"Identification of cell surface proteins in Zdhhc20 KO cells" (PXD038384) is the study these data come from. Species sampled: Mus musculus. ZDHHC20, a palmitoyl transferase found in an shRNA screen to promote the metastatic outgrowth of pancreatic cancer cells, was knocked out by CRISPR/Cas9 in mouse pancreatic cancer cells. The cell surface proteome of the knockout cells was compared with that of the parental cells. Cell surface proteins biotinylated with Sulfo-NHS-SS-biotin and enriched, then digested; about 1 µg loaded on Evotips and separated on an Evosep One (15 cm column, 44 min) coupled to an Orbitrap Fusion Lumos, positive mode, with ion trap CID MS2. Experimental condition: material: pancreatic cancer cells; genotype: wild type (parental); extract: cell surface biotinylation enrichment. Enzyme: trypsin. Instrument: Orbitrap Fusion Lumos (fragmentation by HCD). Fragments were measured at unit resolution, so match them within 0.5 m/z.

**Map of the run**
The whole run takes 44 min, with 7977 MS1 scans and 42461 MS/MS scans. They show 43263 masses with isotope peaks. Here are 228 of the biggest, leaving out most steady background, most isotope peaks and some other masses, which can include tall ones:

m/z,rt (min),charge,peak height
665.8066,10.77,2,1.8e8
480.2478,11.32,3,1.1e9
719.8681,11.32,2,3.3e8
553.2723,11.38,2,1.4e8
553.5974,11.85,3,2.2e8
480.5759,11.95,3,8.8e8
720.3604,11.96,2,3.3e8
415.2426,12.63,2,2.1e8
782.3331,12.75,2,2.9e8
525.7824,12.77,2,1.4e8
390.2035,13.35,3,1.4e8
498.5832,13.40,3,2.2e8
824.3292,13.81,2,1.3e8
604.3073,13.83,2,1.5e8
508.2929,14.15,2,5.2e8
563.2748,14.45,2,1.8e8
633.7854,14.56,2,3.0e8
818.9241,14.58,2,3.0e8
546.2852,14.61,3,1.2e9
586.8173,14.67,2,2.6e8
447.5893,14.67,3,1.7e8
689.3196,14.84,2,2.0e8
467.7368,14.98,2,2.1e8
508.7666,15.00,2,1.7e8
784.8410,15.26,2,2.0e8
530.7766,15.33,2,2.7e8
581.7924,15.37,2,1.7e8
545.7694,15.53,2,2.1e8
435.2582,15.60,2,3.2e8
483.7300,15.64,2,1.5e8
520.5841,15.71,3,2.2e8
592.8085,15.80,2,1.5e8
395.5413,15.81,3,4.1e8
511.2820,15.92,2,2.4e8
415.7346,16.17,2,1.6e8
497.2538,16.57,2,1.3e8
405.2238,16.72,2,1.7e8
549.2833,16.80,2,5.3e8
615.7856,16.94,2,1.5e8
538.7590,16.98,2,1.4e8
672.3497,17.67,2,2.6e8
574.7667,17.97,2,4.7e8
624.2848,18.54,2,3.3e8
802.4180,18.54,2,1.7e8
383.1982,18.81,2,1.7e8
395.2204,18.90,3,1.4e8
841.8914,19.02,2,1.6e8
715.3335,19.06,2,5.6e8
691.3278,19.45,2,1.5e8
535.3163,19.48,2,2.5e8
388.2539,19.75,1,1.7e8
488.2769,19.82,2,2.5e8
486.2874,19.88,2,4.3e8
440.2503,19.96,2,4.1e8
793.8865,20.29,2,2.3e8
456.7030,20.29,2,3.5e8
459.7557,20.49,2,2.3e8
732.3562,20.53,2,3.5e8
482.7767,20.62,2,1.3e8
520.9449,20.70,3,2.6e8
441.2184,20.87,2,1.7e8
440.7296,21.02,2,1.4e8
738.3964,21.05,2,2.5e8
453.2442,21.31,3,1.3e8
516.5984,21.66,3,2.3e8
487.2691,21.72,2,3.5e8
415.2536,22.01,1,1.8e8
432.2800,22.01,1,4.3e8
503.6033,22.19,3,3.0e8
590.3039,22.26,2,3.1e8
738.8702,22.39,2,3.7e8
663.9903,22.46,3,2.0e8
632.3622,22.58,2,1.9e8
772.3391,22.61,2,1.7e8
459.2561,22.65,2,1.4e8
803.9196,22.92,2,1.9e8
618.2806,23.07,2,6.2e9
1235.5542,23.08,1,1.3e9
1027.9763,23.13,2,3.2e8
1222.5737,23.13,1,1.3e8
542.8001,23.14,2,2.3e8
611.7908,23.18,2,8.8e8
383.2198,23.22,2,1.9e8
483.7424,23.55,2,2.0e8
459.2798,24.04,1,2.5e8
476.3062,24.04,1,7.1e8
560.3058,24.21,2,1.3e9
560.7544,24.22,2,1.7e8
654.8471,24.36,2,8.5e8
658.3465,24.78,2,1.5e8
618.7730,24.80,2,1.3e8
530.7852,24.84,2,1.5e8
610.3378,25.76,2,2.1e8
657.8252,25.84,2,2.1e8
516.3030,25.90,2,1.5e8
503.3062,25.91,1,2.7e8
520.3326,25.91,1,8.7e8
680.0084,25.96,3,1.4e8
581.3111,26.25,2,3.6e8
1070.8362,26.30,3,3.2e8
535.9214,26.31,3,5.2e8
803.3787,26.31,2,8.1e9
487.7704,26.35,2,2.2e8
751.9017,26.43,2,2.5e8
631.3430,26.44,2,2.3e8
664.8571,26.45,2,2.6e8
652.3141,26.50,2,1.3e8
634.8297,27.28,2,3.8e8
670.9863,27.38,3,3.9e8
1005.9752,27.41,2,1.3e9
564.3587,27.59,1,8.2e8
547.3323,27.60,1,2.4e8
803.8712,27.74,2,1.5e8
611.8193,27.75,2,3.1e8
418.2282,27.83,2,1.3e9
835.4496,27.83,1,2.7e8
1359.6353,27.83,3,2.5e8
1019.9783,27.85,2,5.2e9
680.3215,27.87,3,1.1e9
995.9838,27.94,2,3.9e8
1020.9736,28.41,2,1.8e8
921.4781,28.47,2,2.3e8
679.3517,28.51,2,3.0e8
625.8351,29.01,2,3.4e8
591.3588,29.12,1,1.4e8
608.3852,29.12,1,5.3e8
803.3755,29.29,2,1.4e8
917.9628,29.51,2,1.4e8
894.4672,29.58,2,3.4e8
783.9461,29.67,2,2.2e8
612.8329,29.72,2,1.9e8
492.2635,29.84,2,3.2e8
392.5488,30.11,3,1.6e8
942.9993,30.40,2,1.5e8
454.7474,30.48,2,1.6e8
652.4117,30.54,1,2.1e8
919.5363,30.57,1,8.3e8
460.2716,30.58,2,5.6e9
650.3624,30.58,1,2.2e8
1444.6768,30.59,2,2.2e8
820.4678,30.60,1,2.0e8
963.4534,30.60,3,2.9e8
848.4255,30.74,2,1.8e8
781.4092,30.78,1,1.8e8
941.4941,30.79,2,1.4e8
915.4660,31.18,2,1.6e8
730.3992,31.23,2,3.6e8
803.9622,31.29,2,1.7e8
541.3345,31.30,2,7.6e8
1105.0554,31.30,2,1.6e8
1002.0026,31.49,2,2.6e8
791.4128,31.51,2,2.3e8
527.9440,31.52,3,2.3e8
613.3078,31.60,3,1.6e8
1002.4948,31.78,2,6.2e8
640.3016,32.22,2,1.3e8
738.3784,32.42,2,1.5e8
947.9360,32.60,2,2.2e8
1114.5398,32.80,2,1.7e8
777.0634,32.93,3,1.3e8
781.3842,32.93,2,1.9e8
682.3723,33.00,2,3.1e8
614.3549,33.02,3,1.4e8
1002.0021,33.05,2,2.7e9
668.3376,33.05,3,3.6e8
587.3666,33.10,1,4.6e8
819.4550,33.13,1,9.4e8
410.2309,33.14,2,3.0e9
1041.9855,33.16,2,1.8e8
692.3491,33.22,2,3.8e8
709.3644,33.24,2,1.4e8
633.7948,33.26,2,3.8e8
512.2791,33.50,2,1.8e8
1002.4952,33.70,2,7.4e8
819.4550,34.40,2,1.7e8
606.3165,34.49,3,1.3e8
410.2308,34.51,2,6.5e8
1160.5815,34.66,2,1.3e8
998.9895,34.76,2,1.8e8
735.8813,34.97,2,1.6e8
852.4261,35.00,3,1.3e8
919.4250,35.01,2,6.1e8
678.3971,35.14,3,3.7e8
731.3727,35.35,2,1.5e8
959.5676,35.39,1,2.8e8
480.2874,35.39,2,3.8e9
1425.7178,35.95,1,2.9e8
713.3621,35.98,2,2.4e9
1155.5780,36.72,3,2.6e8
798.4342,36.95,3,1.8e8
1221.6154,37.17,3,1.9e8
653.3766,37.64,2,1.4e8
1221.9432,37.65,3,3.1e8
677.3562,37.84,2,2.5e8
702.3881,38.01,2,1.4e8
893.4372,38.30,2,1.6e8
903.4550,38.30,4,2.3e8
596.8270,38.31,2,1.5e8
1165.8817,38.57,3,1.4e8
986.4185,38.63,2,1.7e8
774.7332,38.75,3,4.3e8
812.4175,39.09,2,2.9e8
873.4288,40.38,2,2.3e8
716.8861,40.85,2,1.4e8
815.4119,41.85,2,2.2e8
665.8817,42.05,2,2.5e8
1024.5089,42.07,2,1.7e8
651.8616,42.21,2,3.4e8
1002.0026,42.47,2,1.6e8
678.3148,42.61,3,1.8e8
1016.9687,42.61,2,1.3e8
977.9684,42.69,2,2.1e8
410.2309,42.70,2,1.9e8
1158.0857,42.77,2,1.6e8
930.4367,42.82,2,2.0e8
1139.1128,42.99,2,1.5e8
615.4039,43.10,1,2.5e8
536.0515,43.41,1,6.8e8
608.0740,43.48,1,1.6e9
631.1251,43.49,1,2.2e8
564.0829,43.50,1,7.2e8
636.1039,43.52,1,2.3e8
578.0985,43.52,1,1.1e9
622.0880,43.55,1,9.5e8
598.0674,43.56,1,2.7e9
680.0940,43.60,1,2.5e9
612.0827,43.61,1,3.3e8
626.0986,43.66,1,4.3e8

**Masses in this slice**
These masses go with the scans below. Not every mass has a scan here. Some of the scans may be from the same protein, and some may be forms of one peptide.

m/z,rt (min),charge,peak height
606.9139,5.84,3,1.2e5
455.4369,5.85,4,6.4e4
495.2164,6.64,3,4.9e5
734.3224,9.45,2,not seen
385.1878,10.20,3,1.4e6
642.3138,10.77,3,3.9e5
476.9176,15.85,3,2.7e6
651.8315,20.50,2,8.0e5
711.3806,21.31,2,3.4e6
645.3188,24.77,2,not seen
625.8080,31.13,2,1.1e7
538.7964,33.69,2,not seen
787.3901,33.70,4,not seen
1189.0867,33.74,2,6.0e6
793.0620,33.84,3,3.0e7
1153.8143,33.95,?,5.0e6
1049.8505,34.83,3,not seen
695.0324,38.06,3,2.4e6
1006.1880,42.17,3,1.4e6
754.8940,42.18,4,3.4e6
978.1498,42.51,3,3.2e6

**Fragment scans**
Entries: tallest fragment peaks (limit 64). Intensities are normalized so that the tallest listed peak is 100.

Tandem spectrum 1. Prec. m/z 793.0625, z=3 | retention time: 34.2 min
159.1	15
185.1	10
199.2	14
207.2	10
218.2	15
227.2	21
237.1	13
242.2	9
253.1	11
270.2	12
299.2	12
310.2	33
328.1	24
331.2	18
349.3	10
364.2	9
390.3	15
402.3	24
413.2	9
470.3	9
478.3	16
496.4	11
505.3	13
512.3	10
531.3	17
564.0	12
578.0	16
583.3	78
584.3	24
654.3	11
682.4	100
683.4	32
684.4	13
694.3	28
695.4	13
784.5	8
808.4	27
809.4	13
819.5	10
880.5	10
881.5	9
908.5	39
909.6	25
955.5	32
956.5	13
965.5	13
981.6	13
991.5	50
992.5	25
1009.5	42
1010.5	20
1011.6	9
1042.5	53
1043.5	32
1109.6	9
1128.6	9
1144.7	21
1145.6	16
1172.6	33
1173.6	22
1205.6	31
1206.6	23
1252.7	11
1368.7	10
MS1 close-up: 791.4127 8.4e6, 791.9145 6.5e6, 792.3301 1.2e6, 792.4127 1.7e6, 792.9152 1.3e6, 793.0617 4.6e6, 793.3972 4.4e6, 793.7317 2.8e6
Peak annotations:
218.2	y2 +AK
331.2	y3 +L
402.3	y4 +A
531.3	y5 +E
694.3	y6 +Y
808.4	y7 +N
955.5	y8 +F
478.3	y8^2
1042.5	y9 +S
1205.6	y10 +Y
1368.7	y11 +Y
270.2	b2 +LR
583.3	b5 +PTD
682.4	b6 +V
390.3	b7^2 +P
908.5	b8 +E
1009.5	b9 +T
505.3	b9^2
1172.6	b10 +Y
349.3	b3-H2O
991.5	b9-H2O
578.0	b10-H2O^2
242.2	a2
880.5	a8
981.6	a9
584.3	b5 iso1
683.4	b6 iso1
695.4	y6 iso1
809.4	y7 iso1
909.6	b8 iso1
956.5	y8 iso1
1010.5	b9 iso1
1043.5	y9 iso1
1173.6	b10 iso1
1206.6	y10 iso1
Possible identities: {"LRPTDVPETYYSFNYEALAK": "confident"}
From: Ectonucleotide pyrophosphatase/phosphodiesterase family member 1 (Enpp1, P06802)

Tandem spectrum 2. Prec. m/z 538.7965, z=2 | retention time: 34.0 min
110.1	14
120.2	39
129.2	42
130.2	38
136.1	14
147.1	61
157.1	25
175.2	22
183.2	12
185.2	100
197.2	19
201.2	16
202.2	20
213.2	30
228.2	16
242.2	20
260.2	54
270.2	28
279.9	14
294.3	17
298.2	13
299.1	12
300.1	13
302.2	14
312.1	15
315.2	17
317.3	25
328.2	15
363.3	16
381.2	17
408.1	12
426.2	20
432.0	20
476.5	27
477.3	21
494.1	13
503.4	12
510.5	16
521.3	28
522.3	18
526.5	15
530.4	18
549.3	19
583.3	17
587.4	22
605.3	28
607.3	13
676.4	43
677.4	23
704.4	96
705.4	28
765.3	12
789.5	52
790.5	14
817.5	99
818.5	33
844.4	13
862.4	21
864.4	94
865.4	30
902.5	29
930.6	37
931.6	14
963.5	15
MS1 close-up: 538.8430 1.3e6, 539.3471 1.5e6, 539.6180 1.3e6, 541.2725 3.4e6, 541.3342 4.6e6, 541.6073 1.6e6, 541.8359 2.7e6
Peak annotations:
147.1	y1 +K
260.2	y2 +L
317.3	y3 +G
676.4	y6 +LMD
864.4	y8 +GM
963.5	y9 +V
213.2	b2 +LV
270.2	b3 +G
817.5	b8
930.6	b9 +L
129.2	y1-H2O
185.2	a2
902.5	a9
242.2	a3 or y2-H2O
677.4	y6 iso1
818.5	b8 iso1
865.4	y8 iso1
931.6	b9 iso1
Possible identities: {"LVGMLMDGLK": "confident"}
From: Ectonucleotide pyrophosphatase/phosphodiesterase family member 1 (Enpp1, P06802)

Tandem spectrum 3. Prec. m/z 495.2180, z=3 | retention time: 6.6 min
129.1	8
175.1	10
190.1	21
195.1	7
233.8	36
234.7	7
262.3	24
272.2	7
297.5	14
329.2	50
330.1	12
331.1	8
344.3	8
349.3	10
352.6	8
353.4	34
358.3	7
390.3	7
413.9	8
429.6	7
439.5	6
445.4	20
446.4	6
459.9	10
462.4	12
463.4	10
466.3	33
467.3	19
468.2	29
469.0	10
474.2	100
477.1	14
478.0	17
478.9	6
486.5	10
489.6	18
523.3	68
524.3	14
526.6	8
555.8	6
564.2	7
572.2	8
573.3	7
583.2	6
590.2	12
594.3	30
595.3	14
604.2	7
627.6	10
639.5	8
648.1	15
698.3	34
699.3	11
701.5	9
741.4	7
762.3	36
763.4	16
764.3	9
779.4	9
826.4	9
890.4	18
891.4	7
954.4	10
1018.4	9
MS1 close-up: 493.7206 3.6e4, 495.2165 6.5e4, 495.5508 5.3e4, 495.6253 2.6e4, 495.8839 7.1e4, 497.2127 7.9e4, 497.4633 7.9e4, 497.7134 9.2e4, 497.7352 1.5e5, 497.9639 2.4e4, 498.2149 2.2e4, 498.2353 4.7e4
Peak annotations:
175.1	y1 +R
272.2	y2 +P
329.2	y3 +G
466.3	y4 +H
233.8	y4^2
523.3	y5 +G
262.3	y5^2
594.3	y6 +A
583.2	y11^2
648.1	y12^2 +E
190.1	b1 +[Acetyl]-M[Oxidation]
590.2	b4 +ERD
762.3	b6 +GD
890.4	b7 +Q
1018.4	b9 +AG
572.2	b4-H2O
489.6	precursor-H2O^3
524.3	y5 iso1
595.3	y6 iso1
763.4	b6 iso1
891.4	b7 iso1
Possible identities: {"[Acetyl]-M[Oxidation]ERDGDQAGHGPR": "confident"}
From: Ectonucleotide pyrophosphatase/phosphodiesterase family member 1 (Enpp1, P06802)

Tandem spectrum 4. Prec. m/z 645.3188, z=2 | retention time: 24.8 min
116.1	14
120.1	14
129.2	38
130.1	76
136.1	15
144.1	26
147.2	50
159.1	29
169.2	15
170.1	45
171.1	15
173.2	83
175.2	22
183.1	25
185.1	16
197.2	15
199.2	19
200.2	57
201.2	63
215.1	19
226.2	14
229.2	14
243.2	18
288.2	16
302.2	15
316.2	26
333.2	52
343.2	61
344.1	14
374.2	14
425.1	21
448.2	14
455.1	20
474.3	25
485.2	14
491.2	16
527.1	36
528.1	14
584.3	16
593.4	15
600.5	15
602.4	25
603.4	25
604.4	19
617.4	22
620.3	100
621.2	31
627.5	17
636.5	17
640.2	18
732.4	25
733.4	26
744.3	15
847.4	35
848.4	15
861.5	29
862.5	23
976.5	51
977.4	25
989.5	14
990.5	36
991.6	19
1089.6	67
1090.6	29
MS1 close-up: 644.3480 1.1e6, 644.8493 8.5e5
Peak annotations:
147.2	y1 +K
343.2	y3 +PV
474.3	y4 +M
603.4	y5 +E
302.2	y5^2
732.4	y6 +E
847.4	y7 +D
976.5	y8 +E
1089.6	y9 +I
201.2	b2 +SL
129.2	y1-H2O
130.1	y1-NH3
229.2	y2-NH3
183.1	b2-H2O
173.2	a2
636.5	precursor-H2O^2
848.4	y7 iso1
977.4	y8 iso1
1090.6	y9 iso1
Possible identities: {"SLIEDEEMPVK": "confident"}
From: Importin-8 (Ipo8, Q7TMY7)

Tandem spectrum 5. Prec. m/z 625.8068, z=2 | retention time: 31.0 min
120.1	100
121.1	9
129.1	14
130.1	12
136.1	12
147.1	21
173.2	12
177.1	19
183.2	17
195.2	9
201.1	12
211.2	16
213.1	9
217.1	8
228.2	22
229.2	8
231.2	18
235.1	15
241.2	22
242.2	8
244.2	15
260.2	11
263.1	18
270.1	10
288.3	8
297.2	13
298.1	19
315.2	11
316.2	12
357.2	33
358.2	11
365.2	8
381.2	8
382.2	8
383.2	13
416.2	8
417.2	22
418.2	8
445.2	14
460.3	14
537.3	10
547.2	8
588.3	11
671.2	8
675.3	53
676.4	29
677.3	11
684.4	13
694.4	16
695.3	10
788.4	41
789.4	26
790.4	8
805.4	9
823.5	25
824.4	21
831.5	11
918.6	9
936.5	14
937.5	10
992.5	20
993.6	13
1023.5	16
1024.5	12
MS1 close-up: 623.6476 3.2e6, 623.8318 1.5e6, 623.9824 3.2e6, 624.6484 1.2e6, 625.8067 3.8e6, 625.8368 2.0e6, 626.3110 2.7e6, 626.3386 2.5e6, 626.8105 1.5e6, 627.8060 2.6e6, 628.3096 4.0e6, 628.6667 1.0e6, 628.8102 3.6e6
Peak annotations:
147.1	y1 +K
260.2	y2 +I
357.2	y3 +P
460.3	y4 +C
588.3	y5 +Q
675.3	y6 +S
788.4	y7 +L
992.5	y9 +GF
316.2	b3 +EEG
129.1	y1-H2O
241.2	b2-H2O
298.1	b3-H2O
445.2	b4-H2O
231.2	a2
288.3	a3
120.1	Imm-F
358.2	y3 iso1
676.4	y6 iso1
789.4	y7 iso1
993.6	y9 iso1
Possible identities: {"EEGFLSQCPIK": "confident"}
From: Ectonucleotide pyrophosphatase/phosphodiesterase family member 1 (Enpp1, P06802)

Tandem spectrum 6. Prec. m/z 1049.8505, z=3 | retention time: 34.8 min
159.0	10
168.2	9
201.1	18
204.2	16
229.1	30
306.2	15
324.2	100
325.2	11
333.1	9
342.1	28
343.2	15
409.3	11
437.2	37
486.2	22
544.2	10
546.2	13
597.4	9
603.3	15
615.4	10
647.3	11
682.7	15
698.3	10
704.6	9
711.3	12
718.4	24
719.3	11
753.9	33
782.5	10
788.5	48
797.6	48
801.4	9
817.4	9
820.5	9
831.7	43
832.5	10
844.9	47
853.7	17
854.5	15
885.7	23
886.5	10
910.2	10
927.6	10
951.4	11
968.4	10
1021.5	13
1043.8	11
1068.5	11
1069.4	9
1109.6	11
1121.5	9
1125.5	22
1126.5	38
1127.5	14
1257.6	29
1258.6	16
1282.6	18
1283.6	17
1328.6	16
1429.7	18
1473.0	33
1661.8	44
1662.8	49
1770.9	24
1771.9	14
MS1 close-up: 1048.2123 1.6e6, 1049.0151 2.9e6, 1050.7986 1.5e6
Peak annotations:
486.2	y4
615.4	y5 +E
801.4	y7 +GE
1257.6	y11
1328.6	y12 +A
1109.6	b11
647.3	b13^2 +SP
682.7	b14^2 +A
718.4	b15^2 +A
753.9	b16^2 +A
797.6	b17^2 +S
853.7	b18^2 +L
597.4	y5-H2O
788.5	b17-H2O^2
844.9	b18-H2O^2
1258.6	y11 iso1
Possible identities: {"HGSAGN[Deamidated]GRELESPAAASLLAPMDLGEEPLEK": "likely"}
From: Ectonucleotide pyrophosphatase/phosphodiesterase family member 1 (Enpp1, P06802), if the peptide is right

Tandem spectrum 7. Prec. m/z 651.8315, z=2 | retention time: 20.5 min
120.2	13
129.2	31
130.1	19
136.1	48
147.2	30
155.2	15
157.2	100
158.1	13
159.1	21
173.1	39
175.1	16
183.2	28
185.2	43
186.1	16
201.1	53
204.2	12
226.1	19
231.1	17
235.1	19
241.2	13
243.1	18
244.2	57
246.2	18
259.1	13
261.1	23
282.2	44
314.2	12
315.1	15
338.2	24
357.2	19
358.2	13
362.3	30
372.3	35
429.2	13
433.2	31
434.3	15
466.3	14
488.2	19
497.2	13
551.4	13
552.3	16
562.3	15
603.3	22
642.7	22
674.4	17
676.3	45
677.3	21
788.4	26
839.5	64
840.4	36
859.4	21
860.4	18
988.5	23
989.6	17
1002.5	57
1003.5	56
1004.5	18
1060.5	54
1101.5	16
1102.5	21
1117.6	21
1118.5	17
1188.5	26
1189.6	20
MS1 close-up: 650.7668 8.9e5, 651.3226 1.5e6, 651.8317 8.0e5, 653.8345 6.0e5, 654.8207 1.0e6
Peak annotations: none
Possible identities: no peptide assigned

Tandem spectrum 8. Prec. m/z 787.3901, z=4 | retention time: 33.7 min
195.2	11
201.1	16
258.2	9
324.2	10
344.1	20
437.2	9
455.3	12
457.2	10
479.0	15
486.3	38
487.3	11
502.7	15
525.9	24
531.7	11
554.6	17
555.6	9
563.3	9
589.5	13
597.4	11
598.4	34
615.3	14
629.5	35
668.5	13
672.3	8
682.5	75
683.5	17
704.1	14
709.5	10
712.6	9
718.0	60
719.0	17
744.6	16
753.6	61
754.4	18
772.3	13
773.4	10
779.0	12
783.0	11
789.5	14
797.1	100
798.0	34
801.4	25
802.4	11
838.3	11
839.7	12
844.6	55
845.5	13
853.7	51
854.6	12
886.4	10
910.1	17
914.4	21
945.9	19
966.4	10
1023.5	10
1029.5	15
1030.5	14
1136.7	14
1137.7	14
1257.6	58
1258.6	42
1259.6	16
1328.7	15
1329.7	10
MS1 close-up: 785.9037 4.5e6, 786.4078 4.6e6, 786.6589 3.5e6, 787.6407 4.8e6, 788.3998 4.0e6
Peak annotations:
486.3	y4
615.3	y5 +E
801.4	y7 +GE
914.4	y8 +L
1029.5	y9 +D
1257.6	y11 +PM
629.5	y11^2
1328.7	y12 +A
598.4	b12^2
682.5	b14^2 +PA
718.0	b15^2 +A
753.6	b16^2 +A
797.1	b17^2 +S
853.7	b18^2 +L
910.1	b19^2 +L
258.2	y2-H2O
597.4	y5-H2O
195.2	b2 or y3^2
487.3	y4 iso1
802.4	y7 iso1
1258.6	y11 iso1
1329.7	y12 iso1
Possible identities: {"HGSAGNGRELESPAAASLLAPMDLGEEPLEK": "confident"}
From: Ectonucleotide pyrophosphatase/phosphodiesterase family member 1 (Enpp1, P06802)

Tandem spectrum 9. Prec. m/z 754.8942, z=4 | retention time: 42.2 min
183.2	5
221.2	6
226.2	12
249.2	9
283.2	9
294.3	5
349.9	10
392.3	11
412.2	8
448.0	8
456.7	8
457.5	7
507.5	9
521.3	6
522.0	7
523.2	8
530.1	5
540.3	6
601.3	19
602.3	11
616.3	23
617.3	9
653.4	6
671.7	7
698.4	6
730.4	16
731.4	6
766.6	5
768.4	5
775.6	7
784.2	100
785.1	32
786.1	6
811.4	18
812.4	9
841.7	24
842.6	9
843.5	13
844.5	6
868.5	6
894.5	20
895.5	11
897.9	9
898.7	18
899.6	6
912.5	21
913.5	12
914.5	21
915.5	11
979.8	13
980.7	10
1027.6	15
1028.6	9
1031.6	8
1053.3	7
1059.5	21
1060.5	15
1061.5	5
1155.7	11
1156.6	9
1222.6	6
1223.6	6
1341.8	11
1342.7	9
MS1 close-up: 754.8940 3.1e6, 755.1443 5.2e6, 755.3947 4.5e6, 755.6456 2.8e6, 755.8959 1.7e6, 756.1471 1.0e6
Peak annotations:
616.3	y5
730.4	y6 +N
843.5	y7 +L
914.5	y8 +A
1027.6	y9 +L
1155.7	y10 +Q
1341.8	y11 +W
784.2	y13^2 +PQ
841.7	y14^2 +D
897.9	y15^2 +L
979.8	y16^2 +Y
653.4	y16^3
1053.3	y17^2 +F
601.3	b5
698.4	b6 +P
349.9	b6^2
811.4	b7 +L
912.5	b8 +T
456.7	b8^2
1059.5	b9 +F
1222.6	b10 +Y
894.5	b8-H2O
1031.6	a9
617.3	y5 iso1
731.4	y6 iso1
812.4	b7 iso1
844.5	y7 iso1
913.5	b8 iso1
915.5	y8 iso1
1028.6	y9 iso1
1060.5	b9 iso1
1156.6	y10 iso1
1342.7	y11 iso1
Possible identities: {"SDRIEPLTFYLDPQWQLALNPSERK": "confident"}
From: Ectonucleotide pyrophosphatase/phosphodiesterase family member 1 (Enpp1, P06802)

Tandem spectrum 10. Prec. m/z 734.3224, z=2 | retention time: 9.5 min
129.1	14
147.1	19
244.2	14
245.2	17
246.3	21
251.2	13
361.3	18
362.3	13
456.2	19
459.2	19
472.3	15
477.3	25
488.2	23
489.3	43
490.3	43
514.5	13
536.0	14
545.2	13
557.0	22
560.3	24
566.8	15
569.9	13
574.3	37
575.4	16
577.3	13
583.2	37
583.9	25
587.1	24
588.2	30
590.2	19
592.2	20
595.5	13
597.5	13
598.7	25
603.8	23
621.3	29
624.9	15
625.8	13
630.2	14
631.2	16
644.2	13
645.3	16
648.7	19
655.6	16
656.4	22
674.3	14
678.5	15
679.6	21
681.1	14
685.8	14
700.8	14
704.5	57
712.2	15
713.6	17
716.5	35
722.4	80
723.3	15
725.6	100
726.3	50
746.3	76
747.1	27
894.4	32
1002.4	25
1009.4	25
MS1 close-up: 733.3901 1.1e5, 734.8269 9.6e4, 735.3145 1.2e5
Against scan 3, this peptide measures about 16.00 Da lighter. Recurring here: that scan's y11^2. Moved by the same mass: that scan's b4 to 574.3, b6 to 746.3, b9 to 1002.4.
Peak annotations:
722.4	y7
894.4	y9 +GD
1009.4	y10 +D
583.2	y11^2 +R
459.2	b3 +[Acetyl]-MER
574.3	b4 +D
631.2	b5 +G
746.3	b6 +D
1002.4	b9 +QAG
577.3	y6-NH3
725.6	precursor-H2O^2
726.3	precursor-NH3^2
575.4	b4 iso1
723.3	y7 iso1
747.1	b6 iso1
Possible identities: {"[Acetyl]-MERDGDQAGHGPR": "confident"}
From: Ectonucleotide pyrophosphatase/phosphodiesterase family member 1 (Enpp1, P06802)

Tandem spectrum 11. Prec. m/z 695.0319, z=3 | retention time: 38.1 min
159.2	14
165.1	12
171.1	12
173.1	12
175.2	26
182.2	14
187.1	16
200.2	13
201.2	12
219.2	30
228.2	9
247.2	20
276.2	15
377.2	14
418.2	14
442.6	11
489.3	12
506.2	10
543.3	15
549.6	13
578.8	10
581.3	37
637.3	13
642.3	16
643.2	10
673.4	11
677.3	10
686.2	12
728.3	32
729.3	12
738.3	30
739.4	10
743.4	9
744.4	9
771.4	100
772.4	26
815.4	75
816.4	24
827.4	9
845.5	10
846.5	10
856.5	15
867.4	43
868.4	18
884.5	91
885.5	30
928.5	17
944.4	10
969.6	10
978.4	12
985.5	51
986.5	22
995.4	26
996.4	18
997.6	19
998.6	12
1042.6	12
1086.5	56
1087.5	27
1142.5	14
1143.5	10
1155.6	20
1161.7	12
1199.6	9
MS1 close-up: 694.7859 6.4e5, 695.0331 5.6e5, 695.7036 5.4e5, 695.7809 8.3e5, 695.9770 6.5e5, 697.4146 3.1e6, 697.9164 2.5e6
Peak annotations:
175.2	y1 +R
418.2	y3 +QD
581.3	y4 +Y
728.3	y5 +F
815.4	y6 +S
928.5	y7 +L
985.5	y8 +G
1086.5	y9 +T
1199.6	y10 +I
228.2	b2 +AR
543.3	b5 +VTD
642.3	b6 +V
771.4	b7 +E
884.5	b8 +L
997.6	b9 +I
1155.6	b11 +TG
867.4	b8-NH3
200.2	a2
856.5	a8
729.3	y5 iso1
772.4	b7 iso1
816.4	y6 iso1
868.4	b8-NH3 iso1
885.5	b8 iso1
986.5	y8 iso1
998.6	b9 iso1
1087.5	y9 iso1
Possible identities: {"ARVTDVELITGLSFYQDR": "confident"}
From: Ectonucleotide pyrophosphatase/phosphodiesterase family member 1 (Enpp1, P06802)

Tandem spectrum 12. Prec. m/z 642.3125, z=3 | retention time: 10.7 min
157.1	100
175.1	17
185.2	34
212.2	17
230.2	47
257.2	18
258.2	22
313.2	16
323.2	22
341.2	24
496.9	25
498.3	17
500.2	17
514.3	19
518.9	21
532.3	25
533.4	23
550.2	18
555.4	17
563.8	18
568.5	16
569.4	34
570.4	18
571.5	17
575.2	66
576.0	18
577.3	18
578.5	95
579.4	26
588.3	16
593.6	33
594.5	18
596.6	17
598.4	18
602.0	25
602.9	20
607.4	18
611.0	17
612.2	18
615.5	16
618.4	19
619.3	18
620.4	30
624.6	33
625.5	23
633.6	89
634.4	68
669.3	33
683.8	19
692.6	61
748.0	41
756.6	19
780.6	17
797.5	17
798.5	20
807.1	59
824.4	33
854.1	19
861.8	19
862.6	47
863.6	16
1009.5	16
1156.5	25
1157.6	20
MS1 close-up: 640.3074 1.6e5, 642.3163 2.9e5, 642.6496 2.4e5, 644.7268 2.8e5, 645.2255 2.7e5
Peak annotations:
532.3	y4
669.3	y5 +H
797.5	y6 +Q
1156.5	y9 +CQQ
578.5	y9^2
692.6	y11^2 +VQ
756.6	y12^2 +Q
807.1	y13^2 +T
185.2	b2 +AL
313.2	b3 +Q
257.2	y2-H2O
258.2	y2-NH3
157.1	a2
514.3	y4-H2O or a5
1157.6	y9 iso1
Possible identities: {"ALQTQVQCQQQHEQQK": "confident"}
From: Spindle assembly abnormal protein 6 homolog (Sass6, Q80UK7)

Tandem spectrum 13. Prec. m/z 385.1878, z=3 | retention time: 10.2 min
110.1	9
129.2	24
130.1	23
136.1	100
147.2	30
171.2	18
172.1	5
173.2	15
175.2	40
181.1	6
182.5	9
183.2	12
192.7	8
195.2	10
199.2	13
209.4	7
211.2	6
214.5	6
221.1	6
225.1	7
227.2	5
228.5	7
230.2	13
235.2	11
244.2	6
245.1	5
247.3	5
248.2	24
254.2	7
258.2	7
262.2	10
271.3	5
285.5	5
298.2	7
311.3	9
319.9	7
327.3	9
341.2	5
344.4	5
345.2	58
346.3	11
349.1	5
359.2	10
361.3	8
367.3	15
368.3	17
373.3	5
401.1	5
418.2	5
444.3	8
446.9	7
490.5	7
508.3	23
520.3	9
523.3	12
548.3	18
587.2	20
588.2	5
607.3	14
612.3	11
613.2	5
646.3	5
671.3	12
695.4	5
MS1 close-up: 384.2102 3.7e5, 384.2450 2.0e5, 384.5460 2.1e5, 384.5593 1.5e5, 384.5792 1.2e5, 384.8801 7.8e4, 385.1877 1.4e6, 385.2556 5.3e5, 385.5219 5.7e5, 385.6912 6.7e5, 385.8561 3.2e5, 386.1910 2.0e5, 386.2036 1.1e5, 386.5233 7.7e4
Peak annotations:
147.2	y1 +K
248.2	y2 +T
345.2	y3 +P
173.2	y3^2
508.3	y4 +Y
446.9	y7^2 +RPM
520.3	y8^2 +M[Oxidation]
262.2	b2 +NM[Oxidation]
418.2	b3 +R
258.2	b4^2 +P
646.3	b5 +M
129.2	y1-H2O
230.2	y2-H2O
327.3	y3-H2O
136.1	Imm-Y
Possible identities: {"NM[Oxidation]RPMYPTK": "confident"}
From: Ectonucleotide pyrophosphatase/phosphodiesterase family member 1 (Enpp1, P06802)

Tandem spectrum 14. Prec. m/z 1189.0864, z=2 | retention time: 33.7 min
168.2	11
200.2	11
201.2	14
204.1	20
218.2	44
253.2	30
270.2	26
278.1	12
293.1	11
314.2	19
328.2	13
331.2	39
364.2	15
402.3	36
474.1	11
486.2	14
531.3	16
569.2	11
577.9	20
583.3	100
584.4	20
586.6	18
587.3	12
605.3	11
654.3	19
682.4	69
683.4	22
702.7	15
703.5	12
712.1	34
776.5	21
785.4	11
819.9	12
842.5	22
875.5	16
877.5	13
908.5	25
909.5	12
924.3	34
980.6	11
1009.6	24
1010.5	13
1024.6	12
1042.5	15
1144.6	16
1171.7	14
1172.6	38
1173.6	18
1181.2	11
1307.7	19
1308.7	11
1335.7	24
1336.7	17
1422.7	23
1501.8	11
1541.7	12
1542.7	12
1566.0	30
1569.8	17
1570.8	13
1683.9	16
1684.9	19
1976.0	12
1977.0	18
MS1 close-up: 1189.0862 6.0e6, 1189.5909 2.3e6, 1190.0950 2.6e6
The same neutral mass as scan 1, in a different charge state and at about the same time. Recurring here: scan 1's b8, b9, b10, y2, y3, y4, y5 and y9.
Peak annotations:
218.2	y2 +AK
331.2	y3 +L
402.3	y4 +A
531.3	y5 +E
1042.5	y9
270.2	b2 +LR
583.3	b5 +PTD
682.4	b6 +V
908.5	b8 +PE
1009.6	b9 +T
1172.6	b10 +Y
1335.7	b11 +Y
1422.7	b12 +S
712.1	b12^2
1569.8	b13 +F
785.4	b13^2
1683.9	b14 +N
842.5	b14^2
924.3	b15^2 +Y
1976.0	b16 +E
200.2	y2-H2O
201.2	y2-NH3
314.2	y3-NH3
253.2	b2-NH3
654.3	a6
1307.7	a11
584.4	b5 iso1
683.4	b6 iso1
909.5	b8 iso1
1010.5	b9 iso1
1173.6	b10 iso1
1336.7	b11 iso1
1570.8	b13 iso1
1684.9	b14 iso1
1977.0	b16 iso1
Possible identities: {"LRPTDVPETYYSFNYEALAK": "confident"}
From: Ectonucleotide pyrophosphatase/phosphodiesterase family member 1 (Enpp1, P06802)

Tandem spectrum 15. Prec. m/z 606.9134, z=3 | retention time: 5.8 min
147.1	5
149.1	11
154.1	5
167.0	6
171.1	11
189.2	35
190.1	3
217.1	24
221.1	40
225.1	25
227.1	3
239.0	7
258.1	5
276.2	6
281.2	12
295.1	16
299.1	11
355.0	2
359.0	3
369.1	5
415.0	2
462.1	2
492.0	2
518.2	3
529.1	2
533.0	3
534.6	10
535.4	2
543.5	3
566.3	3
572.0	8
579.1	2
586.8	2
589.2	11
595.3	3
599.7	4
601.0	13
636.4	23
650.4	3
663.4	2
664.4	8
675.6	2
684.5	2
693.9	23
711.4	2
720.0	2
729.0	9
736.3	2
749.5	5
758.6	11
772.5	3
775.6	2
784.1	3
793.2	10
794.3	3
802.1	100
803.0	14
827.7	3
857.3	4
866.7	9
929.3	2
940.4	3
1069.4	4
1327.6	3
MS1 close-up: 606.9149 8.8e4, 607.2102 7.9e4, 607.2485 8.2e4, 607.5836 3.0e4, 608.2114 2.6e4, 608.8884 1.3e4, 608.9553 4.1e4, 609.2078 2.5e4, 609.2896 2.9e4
Peak annotations:
147.1	y1 +K
663.4	y5
929.3	y7 +EH
543.5	y8^2 +R
636.4	y10^2 +GE
693.9	y11^2 +D
758.6	y12^2 +E
802.1	y13^2 +S
866.7	y14^2 +E
217.1	b2 +SE
772.5	b13^2
572.0	y14-H2O^3
189.2	a2
793.2	y13-H2O^2 or y13-NH3^2
601.0	precursor-H2O^3
Possible identities: {"SESEDGEREHEEEEK": "confident"}
From: Receptor-type tyrosine-protein phosphatase gamma (Ptprg, Q05909)

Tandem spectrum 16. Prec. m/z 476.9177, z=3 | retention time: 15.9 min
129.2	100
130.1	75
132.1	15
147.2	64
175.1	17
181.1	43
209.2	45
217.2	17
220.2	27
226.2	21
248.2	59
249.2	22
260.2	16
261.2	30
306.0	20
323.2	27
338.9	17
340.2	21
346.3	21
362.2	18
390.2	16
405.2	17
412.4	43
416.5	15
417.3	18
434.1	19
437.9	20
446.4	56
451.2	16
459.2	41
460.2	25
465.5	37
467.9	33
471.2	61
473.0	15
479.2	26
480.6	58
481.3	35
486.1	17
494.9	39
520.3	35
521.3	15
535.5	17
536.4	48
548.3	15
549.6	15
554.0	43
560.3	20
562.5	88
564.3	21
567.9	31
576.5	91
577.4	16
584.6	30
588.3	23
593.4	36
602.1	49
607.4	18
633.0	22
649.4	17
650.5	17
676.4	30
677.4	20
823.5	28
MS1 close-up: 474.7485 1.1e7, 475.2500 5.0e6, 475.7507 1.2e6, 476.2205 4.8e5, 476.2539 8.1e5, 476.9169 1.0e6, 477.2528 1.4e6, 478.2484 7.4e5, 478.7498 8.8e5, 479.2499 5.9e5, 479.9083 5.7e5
Peak annotations:
147.2	y1 +K
260.2	y2 +L
520.3	y4 +PY
676.4	y5 +R
338.9	y5^2
823.5	y6 +F
412.4	y6^2
480.6	y7^2 +H
602.1	y9^2 +NQ
434.1	y10^3 +P
129.2	y1-H2O
405.2	y3-H2O
323.2	b3-H2O
451.2	b4-H2O
588.3	b5-H2O
633.0	b10-H2O^2
471.2	precursor-H2O^3
521.3	y4 iso1
Possible identities: {"EPNQHFRPYLK": "confident"}
From: Ectonucleotide pyrophosphatase/phosphodiesterase family member 1 (Enpp1, P06802)

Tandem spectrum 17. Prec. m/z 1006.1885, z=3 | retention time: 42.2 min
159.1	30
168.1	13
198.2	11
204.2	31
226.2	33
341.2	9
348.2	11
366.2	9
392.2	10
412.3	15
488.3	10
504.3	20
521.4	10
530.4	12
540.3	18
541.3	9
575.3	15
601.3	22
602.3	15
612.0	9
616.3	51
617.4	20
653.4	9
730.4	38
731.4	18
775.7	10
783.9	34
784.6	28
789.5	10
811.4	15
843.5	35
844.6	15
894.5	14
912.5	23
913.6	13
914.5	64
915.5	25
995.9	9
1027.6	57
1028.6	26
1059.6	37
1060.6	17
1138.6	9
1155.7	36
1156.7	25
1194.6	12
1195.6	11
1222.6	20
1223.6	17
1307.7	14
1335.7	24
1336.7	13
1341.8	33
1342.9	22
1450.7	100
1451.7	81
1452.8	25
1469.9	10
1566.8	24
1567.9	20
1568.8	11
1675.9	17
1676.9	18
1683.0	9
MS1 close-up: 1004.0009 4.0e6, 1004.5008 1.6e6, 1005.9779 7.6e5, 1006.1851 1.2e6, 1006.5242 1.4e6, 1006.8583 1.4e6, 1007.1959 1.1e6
Same neutral mass as scan 9, at another charge and at about the same time. Shared peaks include scan 9's y6, y7, y8, y9, y10, y11, y13^2 and y16^3.
Peak annotations:
616.3	y5
730.4	y6 +N
843.5	y7 +L
914.5	y8 +A
1027.6	y9 +L
1155.7	y10 +Q
1341.8	y11 +W
1469.9	y12 +Q
1566.8	y13 +P
783.9	y13^2
653.4	y16^3 +YLD
601.3	b5
811.4	b7 +PL
912.5	b8 +T
1059.6	b9 +F
530.4	b9^2
1222.6	b10 +Y
612.0	b10^2
1335.7	b11 +L
1450.7	b12 +D
1675.9	b14 +PQ
995.9	b16^2 +WQ
1138.6	y10-NH3
341.2	b3-H2O
894.5	b8-H2O
1194.6	a10
1307.7	a11
159.1	Imm-W
617.4	y5 iso1
731.4	y6 iso1
844.6	y7 iso1
913.6	b8 iso1
915.5	y8 iso1
1028.6	y9 iso1
1060.6	b9 iso1
1156.7	y10 iso1
1223.6	b10 iso1
1336.7	b11 iso1
1342.9	y11 iso1
1451.7	b12 iso1
1567.9	y13 iso1
1676.9	b14 iso1
Possible identities: {"SDRIEPLTFYLDPQWQLALNPSERK": "confident"}
From: Ectonucleotide pyrophosphatase/phosphodiesterase family member 1 (Enpp1, P06802)

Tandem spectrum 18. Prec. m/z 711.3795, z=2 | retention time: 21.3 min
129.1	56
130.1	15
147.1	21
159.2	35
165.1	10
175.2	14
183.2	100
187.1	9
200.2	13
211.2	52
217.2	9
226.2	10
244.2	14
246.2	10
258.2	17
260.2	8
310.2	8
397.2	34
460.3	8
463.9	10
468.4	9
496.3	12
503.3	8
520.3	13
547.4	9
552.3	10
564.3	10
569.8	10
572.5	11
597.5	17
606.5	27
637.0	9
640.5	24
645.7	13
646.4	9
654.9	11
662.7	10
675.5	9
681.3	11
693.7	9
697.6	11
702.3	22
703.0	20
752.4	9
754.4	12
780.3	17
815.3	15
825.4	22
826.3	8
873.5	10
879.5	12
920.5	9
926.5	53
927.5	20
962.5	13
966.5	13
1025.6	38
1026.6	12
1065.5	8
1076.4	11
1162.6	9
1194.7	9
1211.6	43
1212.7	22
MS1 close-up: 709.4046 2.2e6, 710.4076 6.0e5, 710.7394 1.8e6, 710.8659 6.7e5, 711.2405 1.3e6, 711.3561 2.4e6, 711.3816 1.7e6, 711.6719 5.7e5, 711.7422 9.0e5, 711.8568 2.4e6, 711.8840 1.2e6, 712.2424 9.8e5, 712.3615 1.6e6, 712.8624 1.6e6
Peak annotations:
147.1	y1 +K
246.2	y2 +V
503.3	y4 +QE
754.4	y6 +NH
825.4	y7 +A
926.5	y8 +T
463.9	y8^2
1025.6	y9 +V
1211.6	y10 +W
606.5	y10^2
211.2	b2 +PI
397.2	b3 +W
496.3	b4 +V
129.1	y1-H2O
183.2	a2
468.4	a4
597.5	b5 or y10-H2O^2
702.3	precursor-H2O^2
159.2	Imm-W
826.3	y7 iso1
927.5	y8 iso1
1026.6	y9 iso1
1212.7	y10 iso1
Possible identities: {"PIWVTANHQEVK": "confident"}
From: Ectonucleotide pyrophosphatase/phosphodiesterase family member 1 (Enpp1, P06802)

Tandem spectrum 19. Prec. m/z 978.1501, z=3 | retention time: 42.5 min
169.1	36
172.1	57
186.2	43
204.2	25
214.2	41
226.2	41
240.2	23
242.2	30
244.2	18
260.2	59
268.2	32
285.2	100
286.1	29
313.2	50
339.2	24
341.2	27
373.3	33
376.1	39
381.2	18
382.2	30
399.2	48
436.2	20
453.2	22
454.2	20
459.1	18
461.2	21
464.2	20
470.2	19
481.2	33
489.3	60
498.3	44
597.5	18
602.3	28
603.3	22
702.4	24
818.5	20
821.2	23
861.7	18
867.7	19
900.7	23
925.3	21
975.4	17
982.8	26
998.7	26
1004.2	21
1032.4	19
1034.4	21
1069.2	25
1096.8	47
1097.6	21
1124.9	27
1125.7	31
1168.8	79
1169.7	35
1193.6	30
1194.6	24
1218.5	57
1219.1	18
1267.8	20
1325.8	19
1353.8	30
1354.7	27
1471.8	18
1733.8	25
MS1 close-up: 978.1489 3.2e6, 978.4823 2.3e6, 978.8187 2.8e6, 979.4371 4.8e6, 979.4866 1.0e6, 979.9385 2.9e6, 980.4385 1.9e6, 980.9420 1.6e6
Peak annotations:
260.2	y2 +LK
373.3	y3 +I
702.4	y6 +SLE
1193.6	y10
1471.8	y12 +YD
1733.8	y14 +FD
867.7	y14^2
925.3	y15^2 +D
998.7	y16^2 +F
1096.8	y18^2 +PV
1124.9	y19^2 +G
1168.8	y20^2 +S
1218.5	y21^2 +V
1267.8	y22^2 +V
172.1	b2 +NG
285.2	b3 +I
399.2	b4 +N
498.3	b5 +V
242.2	y2-H2O
268.2	b3-NH3
381.2	b4-H2O
382.2	b4-NH3
481.2	b5-NH3
861.7	b16-H2O^2
1194.6	y10 iso1
Possible identities: {"NGINVVSGPVFDFDYDGRYDSLEILK": "confident"}
From: Ectonucleotide pyrophosphatase/phosphodiesterase family member 1 (Enpp1, P06802)

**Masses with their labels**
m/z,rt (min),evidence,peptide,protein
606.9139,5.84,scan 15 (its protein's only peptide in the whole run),SESEDGEREHEEEEK,Ptprg (rests on one peptide)
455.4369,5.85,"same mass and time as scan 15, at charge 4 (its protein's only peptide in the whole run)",SESEDGEREHEEEEK,Ptprg (rests on one peptide)
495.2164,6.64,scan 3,[Acetyl]-M[Oxidation]ERDGDQAGHGPR,Enpp1
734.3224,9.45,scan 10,[Acetyl]-MERDGDQAGHGPR,Enpp1
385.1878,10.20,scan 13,NM[Oxidation]RPMYPTK,Enpp1
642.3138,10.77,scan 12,ALQTQVQCQQQHEQQK,Sass6
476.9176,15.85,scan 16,EPNQHFRPYLK,Enpp1
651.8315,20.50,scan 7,unlabelled,-
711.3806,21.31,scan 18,PIWVTANHQEVK,Enpp1
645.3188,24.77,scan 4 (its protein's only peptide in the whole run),SLIEDEEMPVK,Ipo8 (rests on one peptide)
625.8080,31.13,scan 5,EEGFLSQCPIK,Enpp1
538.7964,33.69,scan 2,LVGMLMDGLK,Enpp1
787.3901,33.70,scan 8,HGSAGNGRELESPAAASLLAPMDLGEEPLEK,Enpp1
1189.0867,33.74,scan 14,LRPTDVPETYYSFNYEALAK,Enpp1
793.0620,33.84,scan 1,LRPTDVPETYYSFNYEALAK,Enpp1
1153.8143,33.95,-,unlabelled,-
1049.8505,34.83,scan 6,HGSAGN[Deamidated]GRELESPAAASLLAPMDLGEEPLEK (uncertain),"Enpp1, if the peptide is right"
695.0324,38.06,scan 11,ARVTDVELITGLSFYQDR,Enpp1
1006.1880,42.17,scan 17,SDRIEPLTFYLDPQWQLALNPSERK,Enpp1
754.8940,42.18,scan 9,SDRIEPLTFYLDPQWQLALNPSERK,Enpp1
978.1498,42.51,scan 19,NGINVVSGPVFDFDYDGRYDSLEILK,Enpp1

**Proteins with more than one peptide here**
- Scans 1, 2, 3, 5, 8, 9, 10, 11, 13, 14, 16, 17, 18 and 19: 11 peptides of Ectonucleotide pyrophosphatase/phosphodiesterase family member 1 (Enpp1, P06802). These scans cover residues 1-44, 229-237, 287-298, 381-390, 439-458, 464-474, 486-510, 589-599, 770-795 and 868-885 of its 906 residues. Scan 6 may belong here too.